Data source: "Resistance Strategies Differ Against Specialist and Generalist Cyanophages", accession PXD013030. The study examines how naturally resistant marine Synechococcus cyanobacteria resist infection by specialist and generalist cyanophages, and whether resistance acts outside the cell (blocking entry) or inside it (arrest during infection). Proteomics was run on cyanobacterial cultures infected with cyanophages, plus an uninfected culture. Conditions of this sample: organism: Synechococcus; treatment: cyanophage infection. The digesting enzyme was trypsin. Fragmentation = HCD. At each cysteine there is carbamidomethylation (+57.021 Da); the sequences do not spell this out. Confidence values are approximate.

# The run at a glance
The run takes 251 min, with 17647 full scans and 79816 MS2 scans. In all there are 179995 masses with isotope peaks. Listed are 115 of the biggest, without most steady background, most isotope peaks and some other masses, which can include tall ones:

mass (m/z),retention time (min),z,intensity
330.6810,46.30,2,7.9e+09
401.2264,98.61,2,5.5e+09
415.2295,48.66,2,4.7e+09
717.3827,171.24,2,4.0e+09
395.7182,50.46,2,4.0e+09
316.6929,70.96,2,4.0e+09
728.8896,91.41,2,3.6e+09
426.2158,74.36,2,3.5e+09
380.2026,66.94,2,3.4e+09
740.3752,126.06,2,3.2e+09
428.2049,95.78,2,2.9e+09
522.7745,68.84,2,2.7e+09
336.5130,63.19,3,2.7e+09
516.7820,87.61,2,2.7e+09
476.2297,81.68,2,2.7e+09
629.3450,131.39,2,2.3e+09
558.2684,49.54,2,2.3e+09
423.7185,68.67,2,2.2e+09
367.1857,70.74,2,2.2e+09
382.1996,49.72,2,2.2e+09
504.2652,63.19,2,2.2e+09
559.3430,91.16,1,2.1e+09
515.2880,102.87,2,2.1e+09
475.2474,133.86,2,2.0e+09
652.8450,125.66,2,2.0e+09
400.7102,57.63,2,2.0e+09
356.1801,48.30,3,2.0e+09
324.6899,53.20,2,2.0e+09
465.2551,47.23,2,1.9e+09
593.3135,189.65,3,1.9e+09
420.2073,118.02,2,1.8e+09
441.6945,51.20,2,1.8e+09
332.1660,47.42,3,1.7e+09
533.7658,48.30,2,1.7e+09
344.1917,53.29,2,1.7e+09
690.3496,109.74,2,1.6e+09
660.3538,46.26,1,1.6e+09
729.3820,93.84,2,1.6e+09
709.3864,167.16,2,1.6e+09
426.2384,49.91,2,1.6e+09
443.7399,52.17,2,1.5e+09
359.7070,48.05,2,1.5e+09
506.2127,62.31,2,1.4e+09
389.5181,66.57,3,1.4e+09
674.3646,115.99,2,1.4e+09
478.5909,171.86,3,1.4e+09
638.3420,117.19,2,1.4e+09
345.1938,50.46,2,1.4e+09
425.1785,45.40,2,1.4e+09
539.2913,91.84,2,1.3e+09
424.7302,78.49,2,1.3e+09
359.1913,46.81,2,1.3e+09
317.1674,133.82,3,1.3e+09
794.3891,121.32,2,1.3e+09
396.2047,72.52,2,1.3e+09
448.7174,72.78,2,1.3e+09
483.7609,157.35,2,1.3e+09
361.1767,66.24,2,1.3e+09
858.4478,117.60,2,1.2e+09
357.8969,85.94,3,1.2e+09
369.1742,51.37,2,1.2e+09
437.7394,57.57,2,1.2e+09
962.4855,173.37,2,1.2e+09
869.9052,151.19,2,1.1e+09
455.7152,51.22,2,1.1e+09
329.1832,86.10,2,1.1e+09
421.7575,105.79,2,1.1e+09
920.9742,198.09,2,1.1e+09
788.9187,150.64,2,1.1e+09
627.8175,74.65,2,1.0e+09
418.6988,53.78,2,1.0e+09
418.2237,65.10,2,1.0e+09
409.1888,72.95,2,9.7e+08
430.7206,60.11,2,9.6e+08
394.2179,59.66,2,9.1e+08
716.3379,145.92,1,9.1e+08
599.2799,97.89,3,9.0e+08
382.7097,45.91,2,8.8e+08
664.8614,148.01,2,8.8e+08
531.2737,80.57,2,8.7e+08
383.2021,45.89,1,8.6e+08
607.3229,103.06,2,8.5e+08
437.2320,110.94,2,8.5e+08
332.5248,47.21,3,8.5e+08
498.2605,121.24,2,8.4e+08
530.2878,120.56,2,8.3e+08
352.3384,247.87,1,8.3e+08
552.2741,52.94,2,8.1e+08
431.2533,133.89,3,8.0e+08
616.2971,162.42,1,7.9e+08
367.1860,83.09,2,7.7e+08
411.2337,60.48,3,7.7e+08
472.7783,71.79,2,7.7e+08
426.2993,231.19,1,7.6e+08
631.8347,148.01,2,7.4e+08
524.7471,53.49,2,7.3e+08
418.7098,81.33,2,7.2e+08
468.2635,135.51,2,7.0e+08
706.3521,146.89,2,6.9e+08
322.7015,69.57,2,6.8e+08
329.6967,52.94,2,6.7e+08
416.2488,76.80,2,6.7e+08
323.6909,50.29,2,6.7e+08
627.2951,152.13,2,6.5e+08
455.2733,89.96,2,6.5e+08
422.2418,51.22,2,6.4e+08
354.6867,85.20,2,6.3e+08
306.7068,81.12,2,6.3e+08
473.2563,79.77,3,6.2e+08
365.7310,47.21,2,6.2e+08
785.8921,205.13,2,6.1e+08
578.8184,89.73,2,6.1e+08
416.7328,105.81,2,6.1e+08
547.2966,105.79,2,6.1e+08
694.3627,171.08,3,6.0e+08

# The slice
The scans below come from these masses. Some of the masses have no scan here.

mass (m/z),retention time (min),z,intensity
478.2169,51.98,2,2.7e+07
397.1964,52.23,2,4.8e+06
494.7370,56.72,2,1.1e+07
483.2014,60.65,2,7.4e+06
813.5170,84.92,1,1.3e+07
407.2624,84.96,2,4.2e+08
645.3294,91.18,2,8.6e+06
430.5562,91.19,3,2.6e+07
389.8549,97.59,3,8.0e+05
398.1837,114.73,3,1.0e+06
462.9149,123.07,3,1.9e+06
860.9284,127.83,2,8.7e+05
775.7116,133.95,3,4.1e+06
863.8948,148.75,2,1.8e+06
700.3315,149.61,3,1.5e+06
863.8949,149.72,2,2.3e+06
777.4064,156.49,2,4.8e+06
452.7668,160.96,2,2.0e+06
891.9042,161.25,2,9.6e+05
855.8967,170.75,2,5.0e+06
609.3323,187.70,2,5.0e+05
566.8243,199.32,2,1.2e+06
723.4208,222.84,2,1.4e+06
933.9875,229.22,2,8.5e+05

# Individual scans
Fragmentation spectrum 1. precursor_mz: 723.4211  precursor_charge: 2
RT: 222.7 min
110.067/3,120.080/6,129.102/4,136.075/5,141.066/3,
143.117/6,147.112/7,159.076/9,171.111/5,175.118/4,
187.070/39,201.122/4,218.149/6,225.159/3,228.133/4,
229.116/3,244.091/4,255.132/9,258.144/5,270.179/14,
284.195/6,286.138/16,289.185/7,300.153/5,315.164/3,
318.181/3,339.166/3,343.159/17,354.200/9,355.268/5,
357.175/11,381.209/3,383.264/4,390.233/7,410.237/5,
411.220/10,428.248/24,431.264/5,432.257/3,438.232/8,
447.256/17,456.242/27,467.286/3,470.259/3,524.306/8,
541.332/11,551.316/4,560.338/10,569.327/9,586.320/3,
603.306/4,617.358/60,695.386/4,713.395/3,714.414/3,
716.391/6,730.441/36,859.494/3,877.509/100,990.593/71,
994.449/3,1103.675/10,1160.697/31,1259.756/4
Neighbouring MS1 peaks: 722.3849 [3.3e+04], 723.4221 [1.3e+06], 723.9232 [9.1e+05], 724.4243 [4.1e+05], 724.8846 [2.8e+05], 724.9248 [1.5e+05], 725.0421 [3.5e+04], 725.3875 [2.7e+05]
Peptide matches:
  GEVGLIFLGLGTAAK, firm, 99%
Explained peaks: 147.112 y1, 218.149 y2, 289.185 y3, 390.233 y4, 447.256 y5, 560.338 y6, 617.358 y7, 730.441 y8, 877.509 y9, 990.593 y10, 1103.675 y11, 1160.697 y12, 1259.756 y13, 187.070 b2, 286.138 b3, 343.159 b4, 456.242 b5, 569.327 b6, 716.391 b7, 129.102 y1-H2O, 201.122 y2-NH3, 859.494 y9-H2O, 438.232 b5-H2O, 551.316 b6-H2O, 159.076 a2, 258.144 a3, 315.164 a4, 428.248 a5, 541.332 a6, 714.414 precursor-H2O^2, 143.117 int(GL-CO), 171.111 int(GL), 228.133 int(GLG), 229.116 int(EV), 270.179 int(VGL), 284.195 int(GLI), 318.181 int(FLG), 383.264 int(VGLI), 431.264 int(GLIF), 120.080 imm F

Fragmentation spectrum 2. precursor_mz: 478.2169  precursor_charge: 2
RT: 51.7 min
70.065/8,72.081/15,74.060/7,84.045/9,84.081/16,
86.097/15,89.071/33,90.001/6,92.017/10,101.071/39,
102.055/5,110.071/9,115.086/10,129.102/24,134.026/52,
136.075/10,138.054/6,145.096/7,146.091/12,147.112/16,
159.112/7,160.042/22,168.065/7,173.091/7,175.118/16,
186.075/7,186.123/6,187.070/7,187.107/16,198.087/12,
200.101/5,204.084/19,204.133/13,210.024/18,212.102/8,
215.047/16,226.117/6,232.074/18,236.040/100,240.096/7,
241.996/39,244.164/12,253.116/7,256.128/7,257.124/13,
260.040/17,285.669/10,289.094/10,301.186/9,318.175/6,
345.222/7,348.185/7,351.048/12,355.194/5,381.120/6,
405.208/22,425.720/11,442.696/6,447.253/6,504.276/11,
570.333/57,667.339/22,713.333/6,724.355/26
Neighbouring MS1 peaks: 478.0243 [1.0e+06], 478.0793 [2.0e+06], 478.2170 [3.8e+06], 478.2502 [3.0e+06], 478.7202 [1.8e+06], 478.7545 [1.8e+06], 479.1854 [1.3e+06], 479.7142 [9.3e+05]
Peptide matches: no confident match

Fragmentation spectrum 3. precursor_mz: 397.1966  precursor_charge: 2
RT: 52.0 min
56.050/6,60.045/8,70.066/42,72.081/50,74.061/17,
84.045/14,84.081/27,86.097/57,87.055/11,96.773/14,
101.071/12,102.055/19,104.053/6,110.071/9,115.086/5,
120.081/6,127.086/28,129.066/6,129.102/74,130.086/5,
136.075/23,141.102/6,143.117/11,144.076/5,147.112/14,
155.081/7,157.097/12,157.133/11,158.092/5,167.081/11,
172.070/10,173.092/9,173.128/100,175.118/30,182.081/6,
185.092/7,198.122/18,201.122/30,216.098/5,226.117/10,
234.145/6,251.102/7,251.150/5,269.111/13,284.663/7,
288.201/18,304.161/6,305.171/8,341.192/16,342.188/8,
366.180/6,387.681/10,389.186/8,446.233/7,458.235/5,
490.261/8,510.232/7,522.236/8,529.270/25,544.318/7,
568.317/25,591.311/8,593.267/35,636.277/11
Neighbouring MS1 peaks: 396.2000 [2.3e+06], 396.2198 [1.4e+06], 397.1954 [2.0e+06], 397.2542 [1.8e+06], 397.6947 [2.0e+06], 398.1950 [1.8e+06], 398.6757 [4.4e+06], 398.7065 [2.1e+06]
Peptide matches:
  SLAAM(ox)ER, good, 95%
Explained peaks: 175.118 y1, 304.161 y2, 522.236 y4, 593.267 y5, 201.122 b2, 158.092 y1-NH3, 458.235 y4-CH4SO, 529.270 y5-CH4SO, 60.045 a1, 173.128 a2, 84.045 imm E-H2O, 86.097 imm L/I, 102.055 imm E, 104.053 imm M

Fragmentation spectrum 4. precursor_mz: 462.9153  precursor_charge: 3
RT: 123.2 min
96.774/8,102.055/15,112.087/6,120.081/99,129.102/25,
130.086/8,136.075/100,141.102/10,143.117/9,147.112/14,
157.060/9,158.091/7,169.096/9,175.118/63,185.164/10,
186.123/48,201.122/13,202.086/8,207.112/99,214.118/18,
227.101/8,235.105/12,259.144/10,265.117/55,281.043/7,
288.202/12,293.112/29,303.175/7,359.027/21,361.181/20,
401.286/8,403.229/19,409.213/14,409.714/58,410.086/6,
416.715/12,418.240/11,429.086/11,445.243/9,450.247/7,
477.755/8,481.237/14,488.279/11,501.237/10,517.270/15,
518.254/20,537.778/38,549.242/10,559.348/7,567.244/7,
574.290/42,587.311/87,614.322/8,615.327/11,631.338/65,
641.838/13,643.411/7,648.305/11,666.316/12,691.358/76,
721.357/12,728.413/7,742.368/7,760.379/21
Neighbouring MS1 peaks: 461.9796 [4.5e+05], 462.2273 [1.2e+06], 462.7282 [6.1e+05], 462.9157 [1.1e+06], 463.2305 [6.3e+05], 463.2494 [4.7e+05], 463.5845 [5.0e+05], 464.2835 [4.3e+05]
Peptide matches:
  NVVLELSDGERR, firm, 99%
Explained peaks: 175.118 y1, 259.144 y4^2, 416.715 y7^2, 481.237 y8^2, 537.778 y9^2, 587.311 y10^2, 214.118 b2, 158.091 y1-NH3, 186.123 a2, 102.055 imm E, 112.087 imm R-NH3

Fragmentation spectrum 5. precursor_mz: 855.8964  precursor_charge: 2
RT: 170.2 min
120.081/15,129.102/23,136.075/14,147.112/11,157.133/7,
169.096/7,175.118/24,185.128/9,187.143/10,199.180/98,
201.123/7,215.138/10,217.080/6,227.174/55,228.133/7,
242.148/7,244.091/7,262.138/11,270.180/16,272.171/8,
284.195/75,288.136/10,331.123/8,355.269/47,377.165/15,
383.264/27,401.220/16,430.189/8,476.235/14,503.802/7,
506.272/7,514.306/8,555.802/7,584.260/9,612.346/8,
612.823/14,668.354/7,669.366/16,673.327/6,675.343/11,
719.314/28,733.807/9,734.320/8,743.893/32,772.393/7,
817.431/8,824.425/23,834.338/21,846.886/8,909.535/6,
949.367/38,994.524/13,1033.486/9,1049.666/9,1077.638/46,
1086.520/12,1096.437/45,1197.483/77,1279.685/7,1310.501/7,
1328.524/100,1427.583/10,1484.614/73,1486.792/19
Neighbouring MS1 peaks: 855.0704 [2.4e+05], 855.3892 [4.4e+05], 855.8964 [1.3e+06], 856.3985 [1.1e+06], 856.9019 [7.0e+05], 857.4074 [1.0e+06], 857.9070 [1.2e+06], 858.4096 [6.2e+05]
Peptide matches:
  IIGVMTFDDGGEVDDK, firm, 99%
Explained peaks: 147.112 y1, 262.138 y2, 377.165 y3, 476.235 y4, 719.314 y7, 834.338 y8, 949.367 y9, 1096.437 y10, 1197.483 y11, 1328.524 y12, 1427.583 y13, 1484.614 y14, 227.174 b2, 284.195 b3, 383.264 b4, 514.306 b5, 129.102 y1-H2O, 1310.501 y12-H2O, 733.807 y14-H2O^2, 199.180 a2, 355.269 a4, 846.886 precursor-H2O^2, 244.091 int(GGE), 270.180 int(IGV), 288.136 int(GVM), 401.220 int(IGVM), 120.081 imm F

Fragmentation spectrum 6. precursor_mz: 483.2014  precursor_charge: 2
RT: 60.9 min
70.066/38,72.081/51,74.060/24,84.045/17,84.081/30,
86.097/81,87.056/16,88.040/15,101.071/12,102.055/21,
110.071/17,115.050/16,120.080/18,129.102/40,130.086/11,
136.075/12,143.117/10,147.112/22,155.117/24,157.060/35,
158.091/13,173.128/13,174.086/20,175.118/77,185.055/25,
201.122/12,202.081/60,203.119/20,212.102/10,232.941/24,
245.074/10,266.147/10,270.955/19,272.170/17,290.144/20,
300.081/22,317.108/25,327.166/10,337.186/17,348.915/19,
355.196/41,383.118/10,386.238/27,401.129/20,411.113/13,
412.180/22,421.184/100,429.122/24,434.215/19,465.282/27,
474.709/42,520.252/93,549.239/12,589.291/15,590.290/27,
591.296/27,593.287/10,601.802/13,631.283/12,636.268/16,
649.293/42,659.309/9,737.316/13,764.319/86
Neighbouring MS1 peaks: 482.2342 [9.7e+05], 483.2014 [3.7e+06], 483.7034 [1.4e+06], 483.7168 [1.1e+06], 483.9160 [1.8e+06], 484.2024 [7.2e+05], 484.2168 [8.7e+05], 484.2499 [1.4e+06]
Peptide matches:
  SNDEVMDR, firm, 99%
Explained peaks: 175.118 y1, 290.144 y2, 421.184 y3, 520.252 y4, 649.293 y5, 764.319 y6, 202.081 b2, 317.108 b3, 158.091 y1-NH3, 631.283 y5-H2O, 185.055 b2-NH3, 300.081 b3-NH3, 429.122 b4-NH3, 174.086 a2, 72.081 imm V, 84.045 imm E-H2O, 87.056 imm N, 88.040 imm D, 102.055 imm E

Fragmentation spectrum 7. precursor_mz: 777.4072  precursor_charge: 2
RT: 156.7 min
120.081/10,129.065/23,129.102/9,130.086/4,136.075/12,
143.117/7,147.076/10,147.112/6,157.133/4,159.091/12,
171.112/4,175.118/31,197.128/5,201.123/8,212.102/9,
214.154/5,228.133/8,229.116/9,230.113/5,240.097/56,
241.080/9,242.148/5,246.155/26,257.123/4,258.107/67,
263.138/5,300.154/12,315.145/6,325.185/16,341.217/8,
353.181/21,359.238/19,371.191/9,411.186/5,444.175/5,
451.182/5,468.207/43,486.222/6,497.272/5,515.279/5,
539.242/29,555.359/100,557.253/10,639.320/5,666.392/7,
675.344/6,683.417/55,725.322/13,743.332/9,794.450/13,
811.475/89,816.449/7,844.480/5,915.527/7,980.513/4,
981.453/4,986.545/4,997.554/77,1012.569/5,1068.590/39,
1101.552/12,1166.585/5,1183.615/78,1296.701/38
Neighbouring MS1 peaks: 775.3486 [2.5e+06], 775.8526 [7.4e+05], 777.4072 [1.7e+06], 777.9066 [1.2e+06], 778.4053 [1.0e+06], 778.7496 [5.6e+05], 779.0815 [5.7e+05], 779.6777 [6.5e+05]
Peptide matches:
  EQIDAWQQPVLAR, firm, 99%
Explained peaks: 175.118 y1, 246.155 y2, 359.238 y3, 555.359 y5, 683.417 y6, 811.475 y7, 997.554 y8, 1068.590 y9, 1183.615 y10, 1296.701 y11, 258.107 b2, 371.191 b3, 486.222 b4, 557.253 b5, 743.332 b6, 666.392 y6-NH3, 794.450 y7-NH3, 1166.585 y10-NH3, 240.097 b2-H2O, 241.080 b2-NH3, 353.181 b3-H2O, 468.207 b4-H2O, 539.242 b5-H2O, 725.322 b6-H2O, 230.113 a2, 197.128 int(PV), 201.123 int(ID-CO), 214.154 int(QI-CO), 229.116 int(ID), 242.148 int(QI), 257.123 int(QQ), 300.154 int(IDA), 315.145 int(WQ), 325.185 int(QPV), 159.091 imm W

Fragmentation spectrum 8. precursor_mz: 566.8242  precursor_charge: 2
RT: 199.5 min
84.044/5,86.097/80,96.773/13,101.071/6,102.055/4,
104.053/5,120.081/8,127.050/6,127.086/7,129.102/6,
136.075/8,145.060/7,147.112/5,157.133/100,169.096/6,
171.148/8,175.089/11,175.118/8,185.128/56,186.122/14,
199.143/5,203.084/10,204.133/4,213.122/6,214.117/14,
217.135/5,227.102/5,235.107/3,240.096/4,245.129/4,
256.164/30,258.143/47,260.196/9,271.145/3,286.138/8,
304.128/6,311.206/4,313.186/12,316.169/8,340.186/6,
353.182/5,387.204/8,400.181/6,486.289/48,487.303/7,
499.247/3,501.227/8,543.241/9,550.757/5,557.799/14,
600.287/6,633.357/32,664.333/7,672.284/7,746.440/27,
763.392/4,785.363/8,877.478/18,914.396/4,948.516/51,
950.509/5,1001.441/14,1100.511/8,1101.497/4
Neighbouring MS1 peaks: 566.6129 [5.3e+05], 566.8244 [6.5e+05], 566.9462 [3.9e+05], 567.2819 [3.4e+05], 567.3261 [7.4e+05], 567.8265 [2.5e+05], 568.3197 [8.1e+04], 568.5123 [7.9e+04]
Peptide matches:
  AIAMIFPELK, firm, 99%
Explained peaks: 147.112 y1, 260.196 y2, 486.289 y4, 633.357 y5, 746.440 y6, 877.478 y7, 948.516 y8, 185.128 b2, 256.164 b3, 387.204 b4, 129.102 y1-H2O, 157.133 a2, 175.089 int(AM-CO), 203.084 int(AM), 217.135 int(MI-CO), 227.102 int(PE), 245.129 int(MI), 316.169 int(IAM), 340.186 int(PEL), 84.044 imm E-H2O, 86.097 imm L/I, 102.055 imm E, 104.053 imm M, 120.081 imm F

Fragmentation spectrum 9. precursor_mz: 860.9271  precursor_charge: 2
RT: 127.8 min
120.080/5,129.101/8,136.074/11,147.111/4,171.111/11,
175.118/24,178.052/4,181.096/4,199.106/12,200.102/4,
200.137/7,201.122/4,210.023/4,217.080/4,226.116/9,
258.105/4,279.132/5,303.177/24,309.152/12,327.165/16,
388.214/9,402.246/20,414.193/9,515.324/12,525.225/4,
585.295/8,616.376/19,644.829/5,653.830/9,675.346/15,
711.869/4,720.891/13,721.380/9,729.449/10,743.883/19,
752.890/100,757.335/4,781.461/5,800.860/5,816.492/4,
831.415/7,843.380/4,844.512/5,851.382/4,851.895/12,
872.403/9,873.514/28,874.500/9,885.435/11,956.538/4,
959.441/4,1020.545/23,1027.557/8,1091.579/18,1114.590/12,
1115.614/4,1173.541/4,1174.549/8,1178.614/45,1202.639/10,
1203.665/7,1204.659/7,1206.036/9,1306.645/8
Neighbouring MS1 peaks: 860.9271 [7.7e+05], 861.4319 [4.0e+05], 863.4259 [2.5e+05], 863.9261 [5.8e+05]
Peptide matches:
  DTPTQSAM(ox)GSITLVQR, firm, 99%
Explained peaks: 175.118 y1, 303.177 y2, 402.246 y3, 515.324 y4, 616.376 y5, 729.449 y6, 816.492 y7, 873.514 y8, 1020.545 y9, 1091.579 y10, 1178.614 y11, 653.830 y12^2, 752.890 y14^2, 217.080 b2, 644.829 y12-H2O^2, 720.891 y14-CH4SO^2, 743.883 y14-H2O^2, 525.225 b5-H2O, 171.111 int(TP-CO), 181.096 int(TP-H2O), 199.106 int(TP), 201.122 int(SI), 309.152 int(PTQ-H2O), 327.165 int(PTQ)

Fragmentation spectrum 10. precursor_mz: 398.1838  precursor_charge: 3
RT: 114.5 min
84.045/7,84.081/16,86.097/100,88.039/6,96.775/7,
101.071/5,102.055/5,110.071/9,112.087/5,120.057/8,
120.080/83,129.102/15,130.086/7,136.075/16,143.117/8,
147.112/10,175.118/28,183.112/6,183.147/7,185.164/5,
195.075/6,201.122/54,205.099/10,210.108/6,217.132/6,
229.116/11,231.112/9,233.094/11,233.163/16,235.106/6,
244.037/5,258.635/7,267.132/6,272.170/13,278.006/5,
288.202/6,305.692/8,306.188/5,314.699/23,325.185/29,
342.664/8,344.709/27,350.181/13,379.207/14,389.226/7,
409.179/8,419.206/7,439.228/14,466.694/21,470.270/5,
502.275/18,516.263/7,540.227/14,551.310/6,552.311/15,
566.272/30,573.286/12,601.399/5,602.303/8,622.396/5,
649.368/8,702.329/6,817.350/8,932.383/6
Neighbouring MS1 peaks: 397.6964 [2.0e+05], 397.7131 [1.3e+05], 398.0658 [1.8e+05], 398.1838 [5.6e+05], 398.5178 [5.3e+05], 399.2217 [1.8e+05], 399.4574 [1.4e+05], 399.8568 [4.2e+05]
Peptide matches:
  LFDDEGHGFR, firm, 99%
Explained peaks: 175.118 y1, 379.207 y3, 516.263 y4, 258.635 y4^2, 573.286 y5, 702.329 y6, 817.350 y7, 409.179 y7^2, 932.383 y8, 466.694 y8^2, 540.227 y9^2, 342.664 y6-H2O^2, 233.163 a2, 84.045 imm E-H2O, 86.097 imm L/I, 88.039 imm D, 102.055 imm E, 110.071 imm H, 112.087 imm R-NH3, 120.080 imm F

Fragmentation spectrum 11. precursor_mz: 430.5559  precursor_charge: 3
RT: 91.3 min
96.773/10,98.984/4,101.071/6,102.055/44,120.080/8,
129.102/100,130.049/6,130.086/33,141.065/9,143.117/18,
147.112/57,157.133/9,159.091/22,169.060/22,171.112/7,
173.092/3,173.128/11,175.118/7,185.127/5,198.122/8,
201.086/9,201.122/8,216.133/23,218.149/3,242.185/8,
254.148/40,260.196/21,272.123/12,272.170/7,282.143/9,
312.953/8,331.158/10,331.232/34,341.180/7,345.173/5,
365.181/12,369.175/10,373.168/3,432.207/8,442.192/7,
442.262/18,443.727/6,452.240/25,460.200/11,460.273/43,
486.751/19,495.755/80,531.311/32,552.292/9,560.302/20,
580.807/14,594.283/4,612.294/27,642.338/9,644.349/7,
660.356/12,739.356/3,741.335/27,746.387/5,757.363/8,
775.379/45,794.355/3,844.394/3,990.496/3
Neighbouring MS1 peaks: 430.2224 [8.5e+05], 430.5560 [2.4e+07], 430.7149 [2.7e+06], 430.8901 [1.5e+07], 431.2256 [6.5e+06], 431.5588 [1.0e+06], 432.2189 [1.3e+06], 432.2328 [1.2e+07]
Peptide matches:
  EGISKDEAEALK, firm, 99%
Explained peaks: 147.112 y1, 260.196 y2, 331.232 y3, 460.273 y4, 531.311 y5, 660.356 y6, 775.379 y7, 452.240 y8^2, 990.496 y9, 495.755 y9^2, 552.292 y10^2, 580.807 y11^2, 129.102 y1-H2O, 130.086 y1-NH3, 242.185 y2-H2O, 442.262 y4-H2O, 642.338 y6-H2O, 757.363 y7-H2O, 443.727 y8-NH3^2, 486.751 y9-H2O^2, 169.060 b2-H2O, 282.143 b3-H2O, 369.175 b4-H2O, 612.294 b6-H2O, 741.335 b7-H2O, 102.055 a1, 143.117 int(GI-CO), 157.133 int(AL-CO), 171.112 int(GI), 173.092 int(EA-CO), 173.128 int(IS-CO), 185.127 int(AL), 198.122 int(SK-H2O), 201.086 int(EA), 201.122 int(IS), 216.133 int(SK), 272.123 int(AEA), 331.158 int(SKD), 373.168 int(KDE), 460.200 int(SKDE)

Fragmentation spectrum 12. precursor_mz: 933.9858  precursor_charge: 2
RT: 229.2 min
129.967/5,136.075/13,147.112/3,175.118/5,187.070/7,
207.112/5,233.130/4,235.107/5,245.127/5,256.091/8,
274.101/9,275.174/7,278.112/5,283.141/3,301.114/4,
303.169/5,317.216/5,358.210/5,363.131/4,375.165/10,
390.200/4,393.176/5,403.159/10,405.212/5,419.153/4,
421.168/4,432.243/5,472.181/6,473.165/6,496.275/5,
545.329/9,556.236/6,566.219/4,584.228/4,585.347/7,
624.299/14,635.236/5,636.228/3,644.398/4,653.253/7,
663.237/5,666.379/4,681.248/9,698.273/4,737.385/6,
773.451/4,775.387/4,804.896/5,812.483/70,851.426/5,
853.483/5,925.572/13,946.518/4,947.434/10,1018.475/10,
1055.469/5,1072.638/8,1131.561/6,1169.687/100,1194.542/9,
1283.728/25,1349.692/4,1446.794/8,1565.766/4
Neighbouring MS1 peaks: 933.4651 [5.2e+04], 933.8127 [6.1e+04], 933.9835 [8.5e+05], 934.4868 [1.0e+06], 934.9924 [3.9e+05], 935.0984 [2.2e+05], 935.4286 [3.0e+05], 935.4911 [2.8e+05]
Peptide matches:
  GESFYNPFLPAVIDGLK, firm, 99%
Explained peaks: 147.112 y1, 317.216 y3, 432.243 y4, 545.329 y5, 644.398 y6, 812.483 y8, 925.572 y9, 1072.638 y10, 1169.687 y11, 585.347 y11^2, 1283.728 y12, 1446.794 y13, 187.070 b2, 274.101 b3, 421.168 b4, 584.228 b5, 698.273 b6, 1055.469 b9, 256.091 b3-H2O, 403.159 b4-H2O, 566.219 b5-H2O, 681.248 b6-NH3, 393.176 a4, 556.236 a5, 207.112 int(SF-CO), 235.107 int(SF), 245.127 int(PF), 278.112 int(YN), 358.210 int(PFL), 375.165 int(YNP), 496.275 int(PAVID), 136.075 imm Y

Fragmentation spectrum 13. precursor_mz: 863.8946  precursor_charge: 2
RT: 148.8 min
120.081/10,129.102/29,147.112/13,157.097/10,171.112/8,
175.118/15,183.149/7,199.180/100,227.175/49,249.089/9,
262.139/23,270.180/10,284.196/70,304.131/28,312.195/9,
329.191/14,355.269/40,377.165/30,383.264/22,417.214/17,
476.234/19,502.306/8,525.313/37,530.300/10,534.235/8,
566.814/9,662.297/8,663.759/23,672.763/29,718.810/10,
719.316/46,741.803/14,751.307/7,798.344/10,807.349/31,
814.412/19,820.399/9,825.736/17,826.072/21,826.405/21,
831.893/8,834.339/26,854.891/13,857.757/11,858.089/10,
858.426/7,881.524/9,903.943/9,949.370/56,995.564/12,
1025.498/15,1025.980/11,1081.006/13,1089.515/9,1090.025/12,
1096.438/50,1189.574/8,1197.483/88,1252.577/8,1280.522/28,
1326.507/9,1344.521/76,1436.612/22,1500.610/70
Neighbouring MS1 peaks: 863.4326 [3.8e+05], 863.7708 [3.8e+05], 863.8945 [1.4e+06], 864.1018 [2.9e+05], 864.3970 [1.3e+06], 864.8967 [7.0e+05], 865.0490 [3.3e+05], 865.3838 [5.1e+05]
Compared with scan 5, the neutral mass is about 16.00 Da heavier. Shared peaks include scan 5's y2, y3, y4, y7, y8, y9, y10 and y11. Shifted by that mass: scan 5's b5 to 530.300, y12 to 1344.521, y14 to 1500.610.
Peptide matches:
  IIGVM(ox)TFDDGGEVDDK, firm, 99%
Explained peaks: 147.112 y1, 262.139 y2, 377.165 y3, 476.234 y4, 662.297 y6, 719.316 y7, 834.339 y8, 949.370 y9, 1096.438 y10, 1197.483 y11, 1344.521 y12, 672.763 y12^2, 1500.610 y14, 807.349 y15^2, 227.175 b2, 284.196 b3, 383.264 b4, 530.300 b5, 129.102 y1-H2O, 1280.522 y12-CH4SO, 1326.507 y12-H2O, 663.759 y12-H2O^2, 1436.612 y14-CH4SO, 741.803 y14-H2O^2, 798.344 y15-H2O^2, 199.180 a2, 355.269 a4, 502.306 a5, 831.893 precursor-CH4SO^2, 854.891 precursor-H2O^2, 157.097 int(GV), 171.112 int(IG), 249.089 int(M(ox)T), 270.180 int(IGV), 304.131 int(GVM(ox)), 417.214 int(IGVM(ox)), 120.081 imm F

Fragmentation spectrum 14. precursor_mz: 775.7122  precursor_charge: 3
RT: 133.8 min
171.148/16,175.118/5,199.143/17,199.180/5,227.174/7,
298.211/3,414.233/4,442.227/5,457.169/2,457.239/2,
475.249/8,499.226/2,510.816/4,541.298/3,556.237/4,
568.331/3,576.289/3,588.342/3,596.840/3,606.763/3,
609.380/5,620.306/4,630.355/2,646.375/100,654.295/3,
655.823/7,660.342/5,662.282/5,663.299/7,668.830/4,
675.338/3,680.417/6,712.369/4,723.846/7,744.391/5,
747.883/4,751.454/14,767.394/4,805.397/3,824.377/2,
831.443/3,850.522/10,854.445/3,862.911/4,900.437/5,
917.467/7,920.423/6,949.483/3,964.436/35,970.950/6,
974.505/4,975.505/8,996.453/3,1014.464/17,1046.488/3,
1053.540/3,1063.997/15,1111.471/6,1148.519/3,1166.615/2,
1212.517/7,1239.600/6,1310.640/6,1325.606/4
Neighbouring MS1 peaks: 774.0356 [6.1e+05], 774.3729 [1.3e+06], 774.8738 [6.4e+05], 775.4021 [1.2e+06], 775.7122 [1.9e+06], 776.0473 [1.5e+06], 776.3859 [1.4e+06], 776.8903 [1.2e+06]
Peptide matches:
  VVVSTDDDAIAGEAQSHGAEVVR, firm, 99%
Explained peaks: 175.118 y1, 630.355 y6, 854.445 y8, 1053.540 y10, 1239.600 y12, 620.306 y12^2, 1310.640 y13, 655.823 y13^2, 712.369 y14^2, 747.883 y15^2, 805.397 y16^2, 862.911 y17^2, 920.423 y18^2, 970.950 y19^2, 1014.464 y20^2, 1063.997 y21^2, 199.143 b2, 298.211 b3, 1325.606 b14-H2O, 171.148 a2
Likely co-fragmented peptide: LILTM(ox)PESM(ox)SIER (2+, m/z 776.39): 227.174 b2, 588.342 b5, 964.436 y8, 1111.471 y9, 1212.517 y10

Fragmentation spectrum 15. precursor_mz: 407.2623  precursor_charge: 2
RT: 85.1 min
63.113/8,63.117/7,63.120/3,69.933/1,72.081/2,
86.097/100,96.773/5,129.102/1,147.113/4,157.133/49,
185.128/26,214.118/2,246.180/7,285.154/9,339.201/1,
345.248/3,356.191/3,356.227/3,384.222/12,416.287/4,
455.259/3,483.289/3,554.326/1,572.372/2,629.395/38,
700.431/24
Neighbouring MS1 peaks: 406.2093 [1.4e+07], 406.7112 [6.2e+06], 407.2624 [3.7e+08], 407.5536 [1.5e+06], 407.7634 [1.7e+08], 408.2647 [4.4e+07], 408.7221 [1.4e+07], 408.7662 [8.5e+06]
Peptide matches:
  LAGGVAVVK, firm, 99%
Explained peaks: 147.113 y1, 246.180 y2, 345.248 y3, 416.287 y4, 572.372 y6, 629.395 y7, 700.431 y8, 185.128 b2, 129.102 y1-H2O, 157.133 a2, 214.118 int(GGV), 285.154 int(AGGV), 72.081 imm V, 86.097 imm L/I

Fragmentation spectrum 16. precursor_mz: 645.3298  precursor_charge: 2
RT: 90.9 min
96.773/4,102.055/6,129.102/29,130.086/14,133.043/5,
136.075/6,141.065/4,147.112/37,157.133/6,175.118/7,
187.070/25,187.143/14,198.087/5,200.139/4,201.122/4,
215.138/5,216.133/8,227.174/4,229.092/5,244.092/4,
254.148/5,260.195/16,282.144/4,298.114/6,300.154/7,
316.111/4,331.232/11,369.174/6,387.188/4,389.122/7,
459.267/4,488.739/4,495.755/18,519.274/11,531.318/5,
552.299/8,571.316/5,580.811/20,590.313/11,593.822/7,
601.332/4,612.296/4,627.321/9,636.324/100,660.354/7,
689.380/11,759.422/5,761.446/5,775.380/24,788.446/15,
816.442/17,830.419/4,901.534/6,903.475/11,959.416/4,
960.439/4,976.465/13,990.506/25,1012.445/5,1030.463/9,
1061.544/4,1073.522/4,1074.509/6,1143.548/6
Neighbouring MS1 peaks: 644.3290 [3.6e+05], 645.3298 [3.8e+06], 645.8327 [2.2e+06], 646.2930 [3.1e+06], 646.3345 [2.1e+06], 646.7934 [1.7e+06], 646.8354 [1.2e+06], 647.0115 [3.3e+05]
Same neutral mass as scan 11, at another charge and at about the same time. The peaks in common include scan 11's y2, y3, y6, y7, y9, y9^2, y10^2 and y11^2.
Peptide matches:
  EGISKDEAEALK, firm, 99%
Explained peaks: 147.112 y1, 260.195 y2, 331.232 y3, 660.354 y6, 775.380 y7, 903.475 y8, 990.506 y9, 495.755 y9^2, 552.299 y10^2, 580.811 y11^2, 187.070 b2, 300.154 b3, 387.188 b4, 1030.463 b10, 1143.548 b11, 129.102 y1-H2O, 130.086 y1-NH3, 282.144 b3-H2O, 369.174 b4-H2O, 612.296 b6-H2O, 1012.445 b10-H2O, 102.055 a1, 636.324 precursor-H2O^2, 201.122 int(IS), 216.133 int(SK), 316.111 int(DEA)

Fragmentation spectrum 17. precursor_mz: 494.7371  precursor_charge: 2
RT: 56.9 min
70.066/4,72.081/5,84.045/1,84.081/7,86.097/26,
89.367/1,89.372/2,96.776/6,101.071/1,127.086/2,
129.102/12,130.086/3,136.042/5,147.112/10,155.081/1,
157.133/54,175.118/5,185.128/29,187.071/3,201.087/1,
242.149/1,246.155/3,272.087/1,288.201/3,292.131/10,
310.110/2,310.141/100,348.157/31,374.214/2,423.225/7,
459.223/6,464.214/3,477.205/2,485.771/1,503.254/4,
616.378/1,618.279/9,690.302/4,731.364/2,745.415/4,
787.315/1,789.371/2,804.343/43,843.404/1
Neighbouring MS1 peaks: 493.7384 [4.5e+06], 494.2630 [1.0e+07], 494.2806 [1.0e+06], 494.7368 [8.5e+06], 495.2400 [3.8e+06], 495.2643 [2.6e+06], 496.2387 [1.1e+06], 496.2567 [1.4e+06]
Peptide matches:
  ALGEDEQAR, firm, 99%
Explained peaks: 175.118 y1, 246.155 y2, 374.214 y3, 503.254 y4, 618.279 y5, 804.343 y7, 459.223 y8^2, 185.128 b2, 242.149 b3, 787.315 y7-NH3, 157.133 a2, 187.071 int(GE), 84.045 imm E-H2O, 86.097 imm L/I, 101.071 imm Q

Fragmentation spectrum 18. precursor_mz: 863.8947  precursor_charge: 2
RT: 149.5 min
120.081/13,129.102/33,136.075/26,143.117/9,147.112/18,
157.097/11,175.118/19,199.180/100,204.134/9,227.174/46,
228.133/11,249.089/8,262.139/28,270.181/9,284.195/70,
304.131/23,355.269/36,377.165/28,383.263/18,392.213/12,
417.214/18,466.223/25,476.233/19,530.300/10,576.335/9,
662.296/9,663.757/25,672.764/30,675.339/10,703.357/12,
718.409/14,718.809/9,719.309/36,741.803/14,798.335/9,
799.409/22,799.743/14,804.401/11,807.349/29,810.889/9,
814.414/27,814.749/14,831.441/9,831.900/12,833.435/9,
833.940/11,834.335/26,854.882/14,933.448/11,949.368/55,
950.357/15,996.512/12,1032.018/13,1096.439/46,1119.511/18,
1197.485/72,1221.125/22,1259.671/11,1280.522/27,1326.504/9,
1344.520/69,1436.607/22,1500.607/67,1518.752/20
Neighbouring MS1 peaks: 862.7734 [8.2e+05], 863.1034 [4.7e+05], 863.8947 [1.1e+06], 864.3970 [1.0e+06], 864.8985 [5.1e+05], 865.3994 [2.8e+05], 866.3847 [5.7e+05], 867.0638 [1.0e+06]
Same precursor as scan 13. The peaks in common include that scan's y6, y9, y10, y11, y12, y12^2, y14 and y15^2.
Peptide matches:
  IIGVM(ox)TFDDGGEVDDK, firm, 99%
Explained peaks: 147.112 y1, 262.139 y2, 377.165 y3, 476.233 y4, 662.296 y6, 949.368 y9, 1096.439 y10, 1197.485 y11, 1344.520 y12, 672.764 y12^2, 1500.607 y14, 807.349 y15^2, 227.174 b2, 284.195 b3, 383.263 b4, 530.300 b5, 129.102 y1-H2O, 1280.522 y12-CH4SO, 1326.504 y12-H2O, 663.757 y12-H2O^2, 1436.607 y14-CH4SO, 741.803 y14-H2O^2, 199.180 a2, 355.269 a4, 854.882 precursor-H2O^2, 157.097 int(GV), 249.089 int(M(ox)T), 270.181 int(IGV), 304.131 int(GVM(ox)), 417.214 int(IGVM(ox)), 120.081 imm F

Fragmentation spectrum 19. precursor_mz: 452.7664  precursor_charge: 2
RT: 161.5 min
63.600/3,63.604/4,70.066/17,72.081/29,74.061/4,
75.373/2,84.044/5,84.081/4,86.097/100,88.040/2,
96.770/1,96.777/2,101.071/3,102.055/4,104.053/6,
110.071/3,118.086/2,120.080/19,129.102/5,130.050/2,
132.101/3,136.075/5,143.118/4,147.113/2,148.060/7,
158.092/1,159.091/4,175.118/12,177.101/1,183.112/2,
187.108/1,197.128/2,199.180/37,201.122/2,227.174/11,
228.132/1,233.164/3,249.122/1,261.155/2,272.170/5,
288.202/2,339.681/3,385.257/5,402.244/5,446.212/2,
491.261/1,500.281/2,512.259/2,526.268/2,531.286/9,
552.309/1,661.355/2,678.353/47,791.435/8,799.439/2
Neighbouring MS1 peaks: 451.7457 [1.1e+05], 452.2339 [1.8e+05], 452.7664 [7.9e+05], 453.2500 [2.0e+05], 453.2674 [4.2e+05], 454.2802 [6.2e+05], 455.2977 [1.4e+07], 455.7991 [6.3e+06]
Peptide matches:
  LLFENLR, firm, 99%
Explained peaks: 175.118 y1, 288.202 y2, 402.244 y3, 531.286 y4, 678.353 y5, 339.681 y5^2, 791.435 y6, 227.174 b2, 158.092 y1-NH3, 199.180 a2, 228.132 int(NL), 84.044 imm E-H2O, 86.097 imm L/I, 102.055 imm E, 120.080 imm F

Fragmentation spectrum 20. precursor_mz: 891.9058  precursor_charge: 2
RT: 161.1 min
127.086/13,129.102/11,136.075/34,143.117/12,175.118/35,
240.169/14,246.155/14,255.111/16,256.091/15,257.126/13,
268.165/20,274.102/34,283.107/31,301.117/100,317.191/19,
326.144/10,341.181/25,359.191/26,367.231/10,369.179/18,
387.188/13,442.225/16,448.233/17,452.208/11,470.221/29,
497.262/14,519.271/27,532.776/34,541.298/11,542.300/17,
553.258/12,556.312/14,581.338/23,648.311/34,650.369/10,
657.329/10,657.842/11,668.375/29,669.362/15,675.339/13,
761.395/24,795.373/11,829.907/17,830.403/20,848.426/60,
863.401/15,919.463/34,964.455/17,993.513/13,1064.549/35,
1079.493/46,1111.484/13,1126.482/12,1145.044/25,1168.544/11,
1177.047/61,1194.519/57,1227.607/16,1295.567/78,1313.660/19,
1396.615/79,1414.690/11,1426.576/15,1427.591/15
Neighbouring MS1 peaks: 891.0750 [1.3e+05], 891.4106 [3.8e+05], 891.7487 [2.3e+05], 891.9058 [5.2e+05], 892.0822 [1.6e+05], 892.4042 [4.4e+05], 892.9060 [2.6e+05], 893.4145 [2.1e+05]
Peptide matches:
  ESGLTTDCASLEAMAAR, firm, 99%
Explained peaks: 175.118 y1, 246.155 y2, 317.191 y3, 448.233 y4, 519.271 y5, 648.311 y6, 761.395 y7, 848.426 y8, 919.463 y9, 1079.493 y10, 1194.519 y11, 1295.567 y12, 1396.615 y13, 274.102 b3, 387.188 b4, 256.091 b3-H2O, 369.179 b4-H2O, 470.221 b5-H2O, 359.191 a4

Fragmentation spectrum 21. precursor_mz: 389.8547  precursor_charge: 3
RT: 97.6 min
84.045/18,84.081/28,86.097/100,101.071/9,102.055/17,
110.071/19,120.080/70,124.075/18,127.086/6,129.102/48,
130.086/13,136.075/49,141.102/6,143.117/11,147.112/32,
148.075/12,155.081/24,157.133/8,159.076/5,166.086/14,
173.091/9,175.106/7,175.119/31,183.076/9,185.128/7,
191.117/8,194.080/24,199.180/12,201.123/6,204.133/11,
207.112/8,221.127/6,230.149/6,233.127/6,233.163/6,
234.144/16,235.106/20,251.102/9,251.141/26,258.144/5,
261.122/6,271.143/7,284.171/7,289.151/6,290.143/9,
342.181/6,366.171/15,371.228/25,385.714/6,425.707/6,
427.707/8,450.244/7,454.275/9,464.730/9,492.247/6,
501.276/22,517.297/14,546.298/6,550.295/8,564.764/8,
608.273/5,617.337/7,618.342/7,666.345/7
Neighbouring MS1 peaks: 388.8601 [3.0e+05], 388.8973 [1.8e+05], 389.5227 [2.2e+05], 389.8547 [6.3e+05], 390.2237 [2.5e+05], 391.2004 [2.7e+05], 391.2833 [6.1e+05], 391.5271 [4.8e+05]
Peptide matches: unidentified

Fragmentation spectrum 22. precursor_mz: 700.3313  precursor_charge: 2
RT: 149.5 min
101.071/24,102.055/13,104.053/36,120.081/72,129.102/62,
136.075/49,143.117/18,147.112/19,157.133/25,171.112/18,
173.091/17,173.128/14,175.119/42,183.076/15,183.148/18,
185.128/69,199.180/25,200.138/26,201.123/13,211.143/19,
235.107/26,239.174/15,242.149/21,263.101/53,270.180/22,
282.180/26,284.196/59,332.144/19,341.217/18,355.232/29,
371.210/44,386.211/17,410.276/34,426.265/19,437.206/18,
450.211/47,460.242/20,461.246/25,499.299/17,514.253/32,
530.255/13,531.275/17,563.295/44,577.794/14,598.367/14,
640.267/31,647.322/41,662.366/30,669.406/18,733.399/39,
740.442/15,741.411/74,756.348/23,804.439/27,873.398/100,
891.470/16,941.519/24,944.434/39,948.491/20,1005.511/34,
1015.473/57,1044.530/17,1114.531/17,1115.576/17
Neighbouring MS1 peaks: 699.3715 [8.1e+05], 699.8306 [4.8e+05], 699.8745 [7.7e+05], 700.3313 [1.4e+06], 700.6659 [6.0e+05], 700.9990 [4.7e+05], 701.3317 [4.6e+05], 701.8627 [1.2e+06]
Peptide matches:
  FDMGGSAAVLGAM(ox)R as its M+1 isotope, firm, 99%
Explained peaks: 175.119 y1, 450.211 y4, 563.295 y5, 662.366 y6, 733.399 y7, 804.439 y8, 891.470 y9, 948.491 y10, 1005.511 y11, 263.101 b2, 386.211 y4-CH4SO, 499.299 y5-CH4SO, 598.367 y6-CH4SO, 669.406 y7-CH4SO, 740.442 y8-CH4SO, 941.519 y11-CH4SO, 235.107 a2, 242.149 int(AAV), 270.180 int(VLG), 284.196 int(AVL), 341.217 int(AVLG), 355.232 int(AAVL), 104.053 imm M, 120.081 imm F

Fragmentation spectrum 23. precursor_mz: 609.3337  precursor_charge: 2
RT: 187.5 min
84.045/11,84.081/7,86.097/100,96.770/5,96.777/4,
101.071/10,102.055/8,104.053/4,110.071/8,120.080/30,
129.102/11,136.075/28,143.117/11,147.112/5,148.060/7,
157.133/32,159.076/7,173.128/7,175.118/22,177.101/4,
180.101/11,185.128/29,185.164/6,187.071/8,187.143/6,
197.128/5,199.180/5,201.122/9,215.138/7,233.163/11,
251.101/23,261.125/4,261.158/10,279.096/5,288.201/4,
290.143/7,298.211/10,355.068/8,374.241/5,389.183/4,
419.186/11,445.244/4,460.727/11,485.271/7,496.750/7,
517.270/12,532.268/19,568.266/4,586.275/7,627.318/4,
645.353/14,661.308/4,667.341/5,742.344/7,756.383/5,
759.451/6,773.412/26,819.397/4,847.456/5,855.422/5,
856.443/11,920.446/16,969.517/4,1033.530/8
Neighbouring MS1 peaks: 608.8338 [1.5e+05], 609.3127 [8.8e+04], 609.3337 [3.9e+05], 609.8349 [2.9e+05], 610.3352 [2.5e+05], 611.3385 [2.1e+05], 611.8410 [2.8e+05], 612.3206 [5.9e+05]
Peptide matches:
  ALLM(ox)QILEDR, firm, 99%
Explained peaks: 175.118 y1, 290.143 y2, 419.186 y3, 532.268 y4, 645.353 y5, 773.412 y6, 920.446 y7, 460.727 y7^2, 1033.530 y8, 517.270 y8^2, 185.128 b2, 298.211 b3, 445.244 b4, 756.383 y6-NH3, 856.443 y7-CH4SO, 485.271 y8-CH4SO^2, 157.133 a2, 261.125 int(LM(ox)), 389.183 int(LM(ox)Q), 84.045 imm E-H2O, 86.097 imm L/I, 101.071 imm Q, 102.055 imm E, 104.053 imm M

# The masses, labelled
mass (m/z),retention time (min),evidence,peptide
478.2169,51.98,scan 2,not assigned
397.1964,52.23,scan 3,SLAAM(ox)ER
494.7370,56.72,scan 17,ALGEDEQAR
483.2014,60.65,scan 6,SNDEVMDR
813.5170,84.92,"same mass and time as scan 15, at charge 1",LAGGVAVVK
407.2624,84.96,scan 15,LAGGVAVVK
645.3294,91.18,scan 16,EGISKDEAEALK
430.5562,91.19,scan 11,EGISKDEAEALK
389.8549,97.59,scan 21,not assigned
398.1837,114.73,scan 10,LFDDEGHGFR
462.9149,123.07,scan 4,NVVLELSDGERR
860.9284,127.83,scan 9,DTPTQSAM(ox)GSITLVQR
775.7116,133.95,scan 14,VVVSTDDDAIAGEAQSHGAEVVR
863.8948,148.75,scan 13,IIGVM(ox)TFDDGGEVDDK
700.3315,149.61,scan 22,FDMGGSAAVLGAM(ox)R as its M+1 isotope
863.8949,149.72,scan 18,IIGVM(ox)TFDDGGEVDDK
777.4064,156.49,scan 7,EQIDAWQQPVLAR
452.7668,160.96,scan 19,LLFENLR
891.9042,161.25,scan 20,ESGLTTDCASLEAMAAR
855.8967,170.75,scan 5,IIGVMTFDDGGEVDDK
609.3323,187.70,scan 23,ALLM(ox)QILEDR
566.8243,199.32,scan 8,AIAMIFPELK
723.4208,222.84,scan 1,GEVGLIFLGLGTAAK
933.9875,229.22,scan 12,GESFYNPFLPAVIDGLK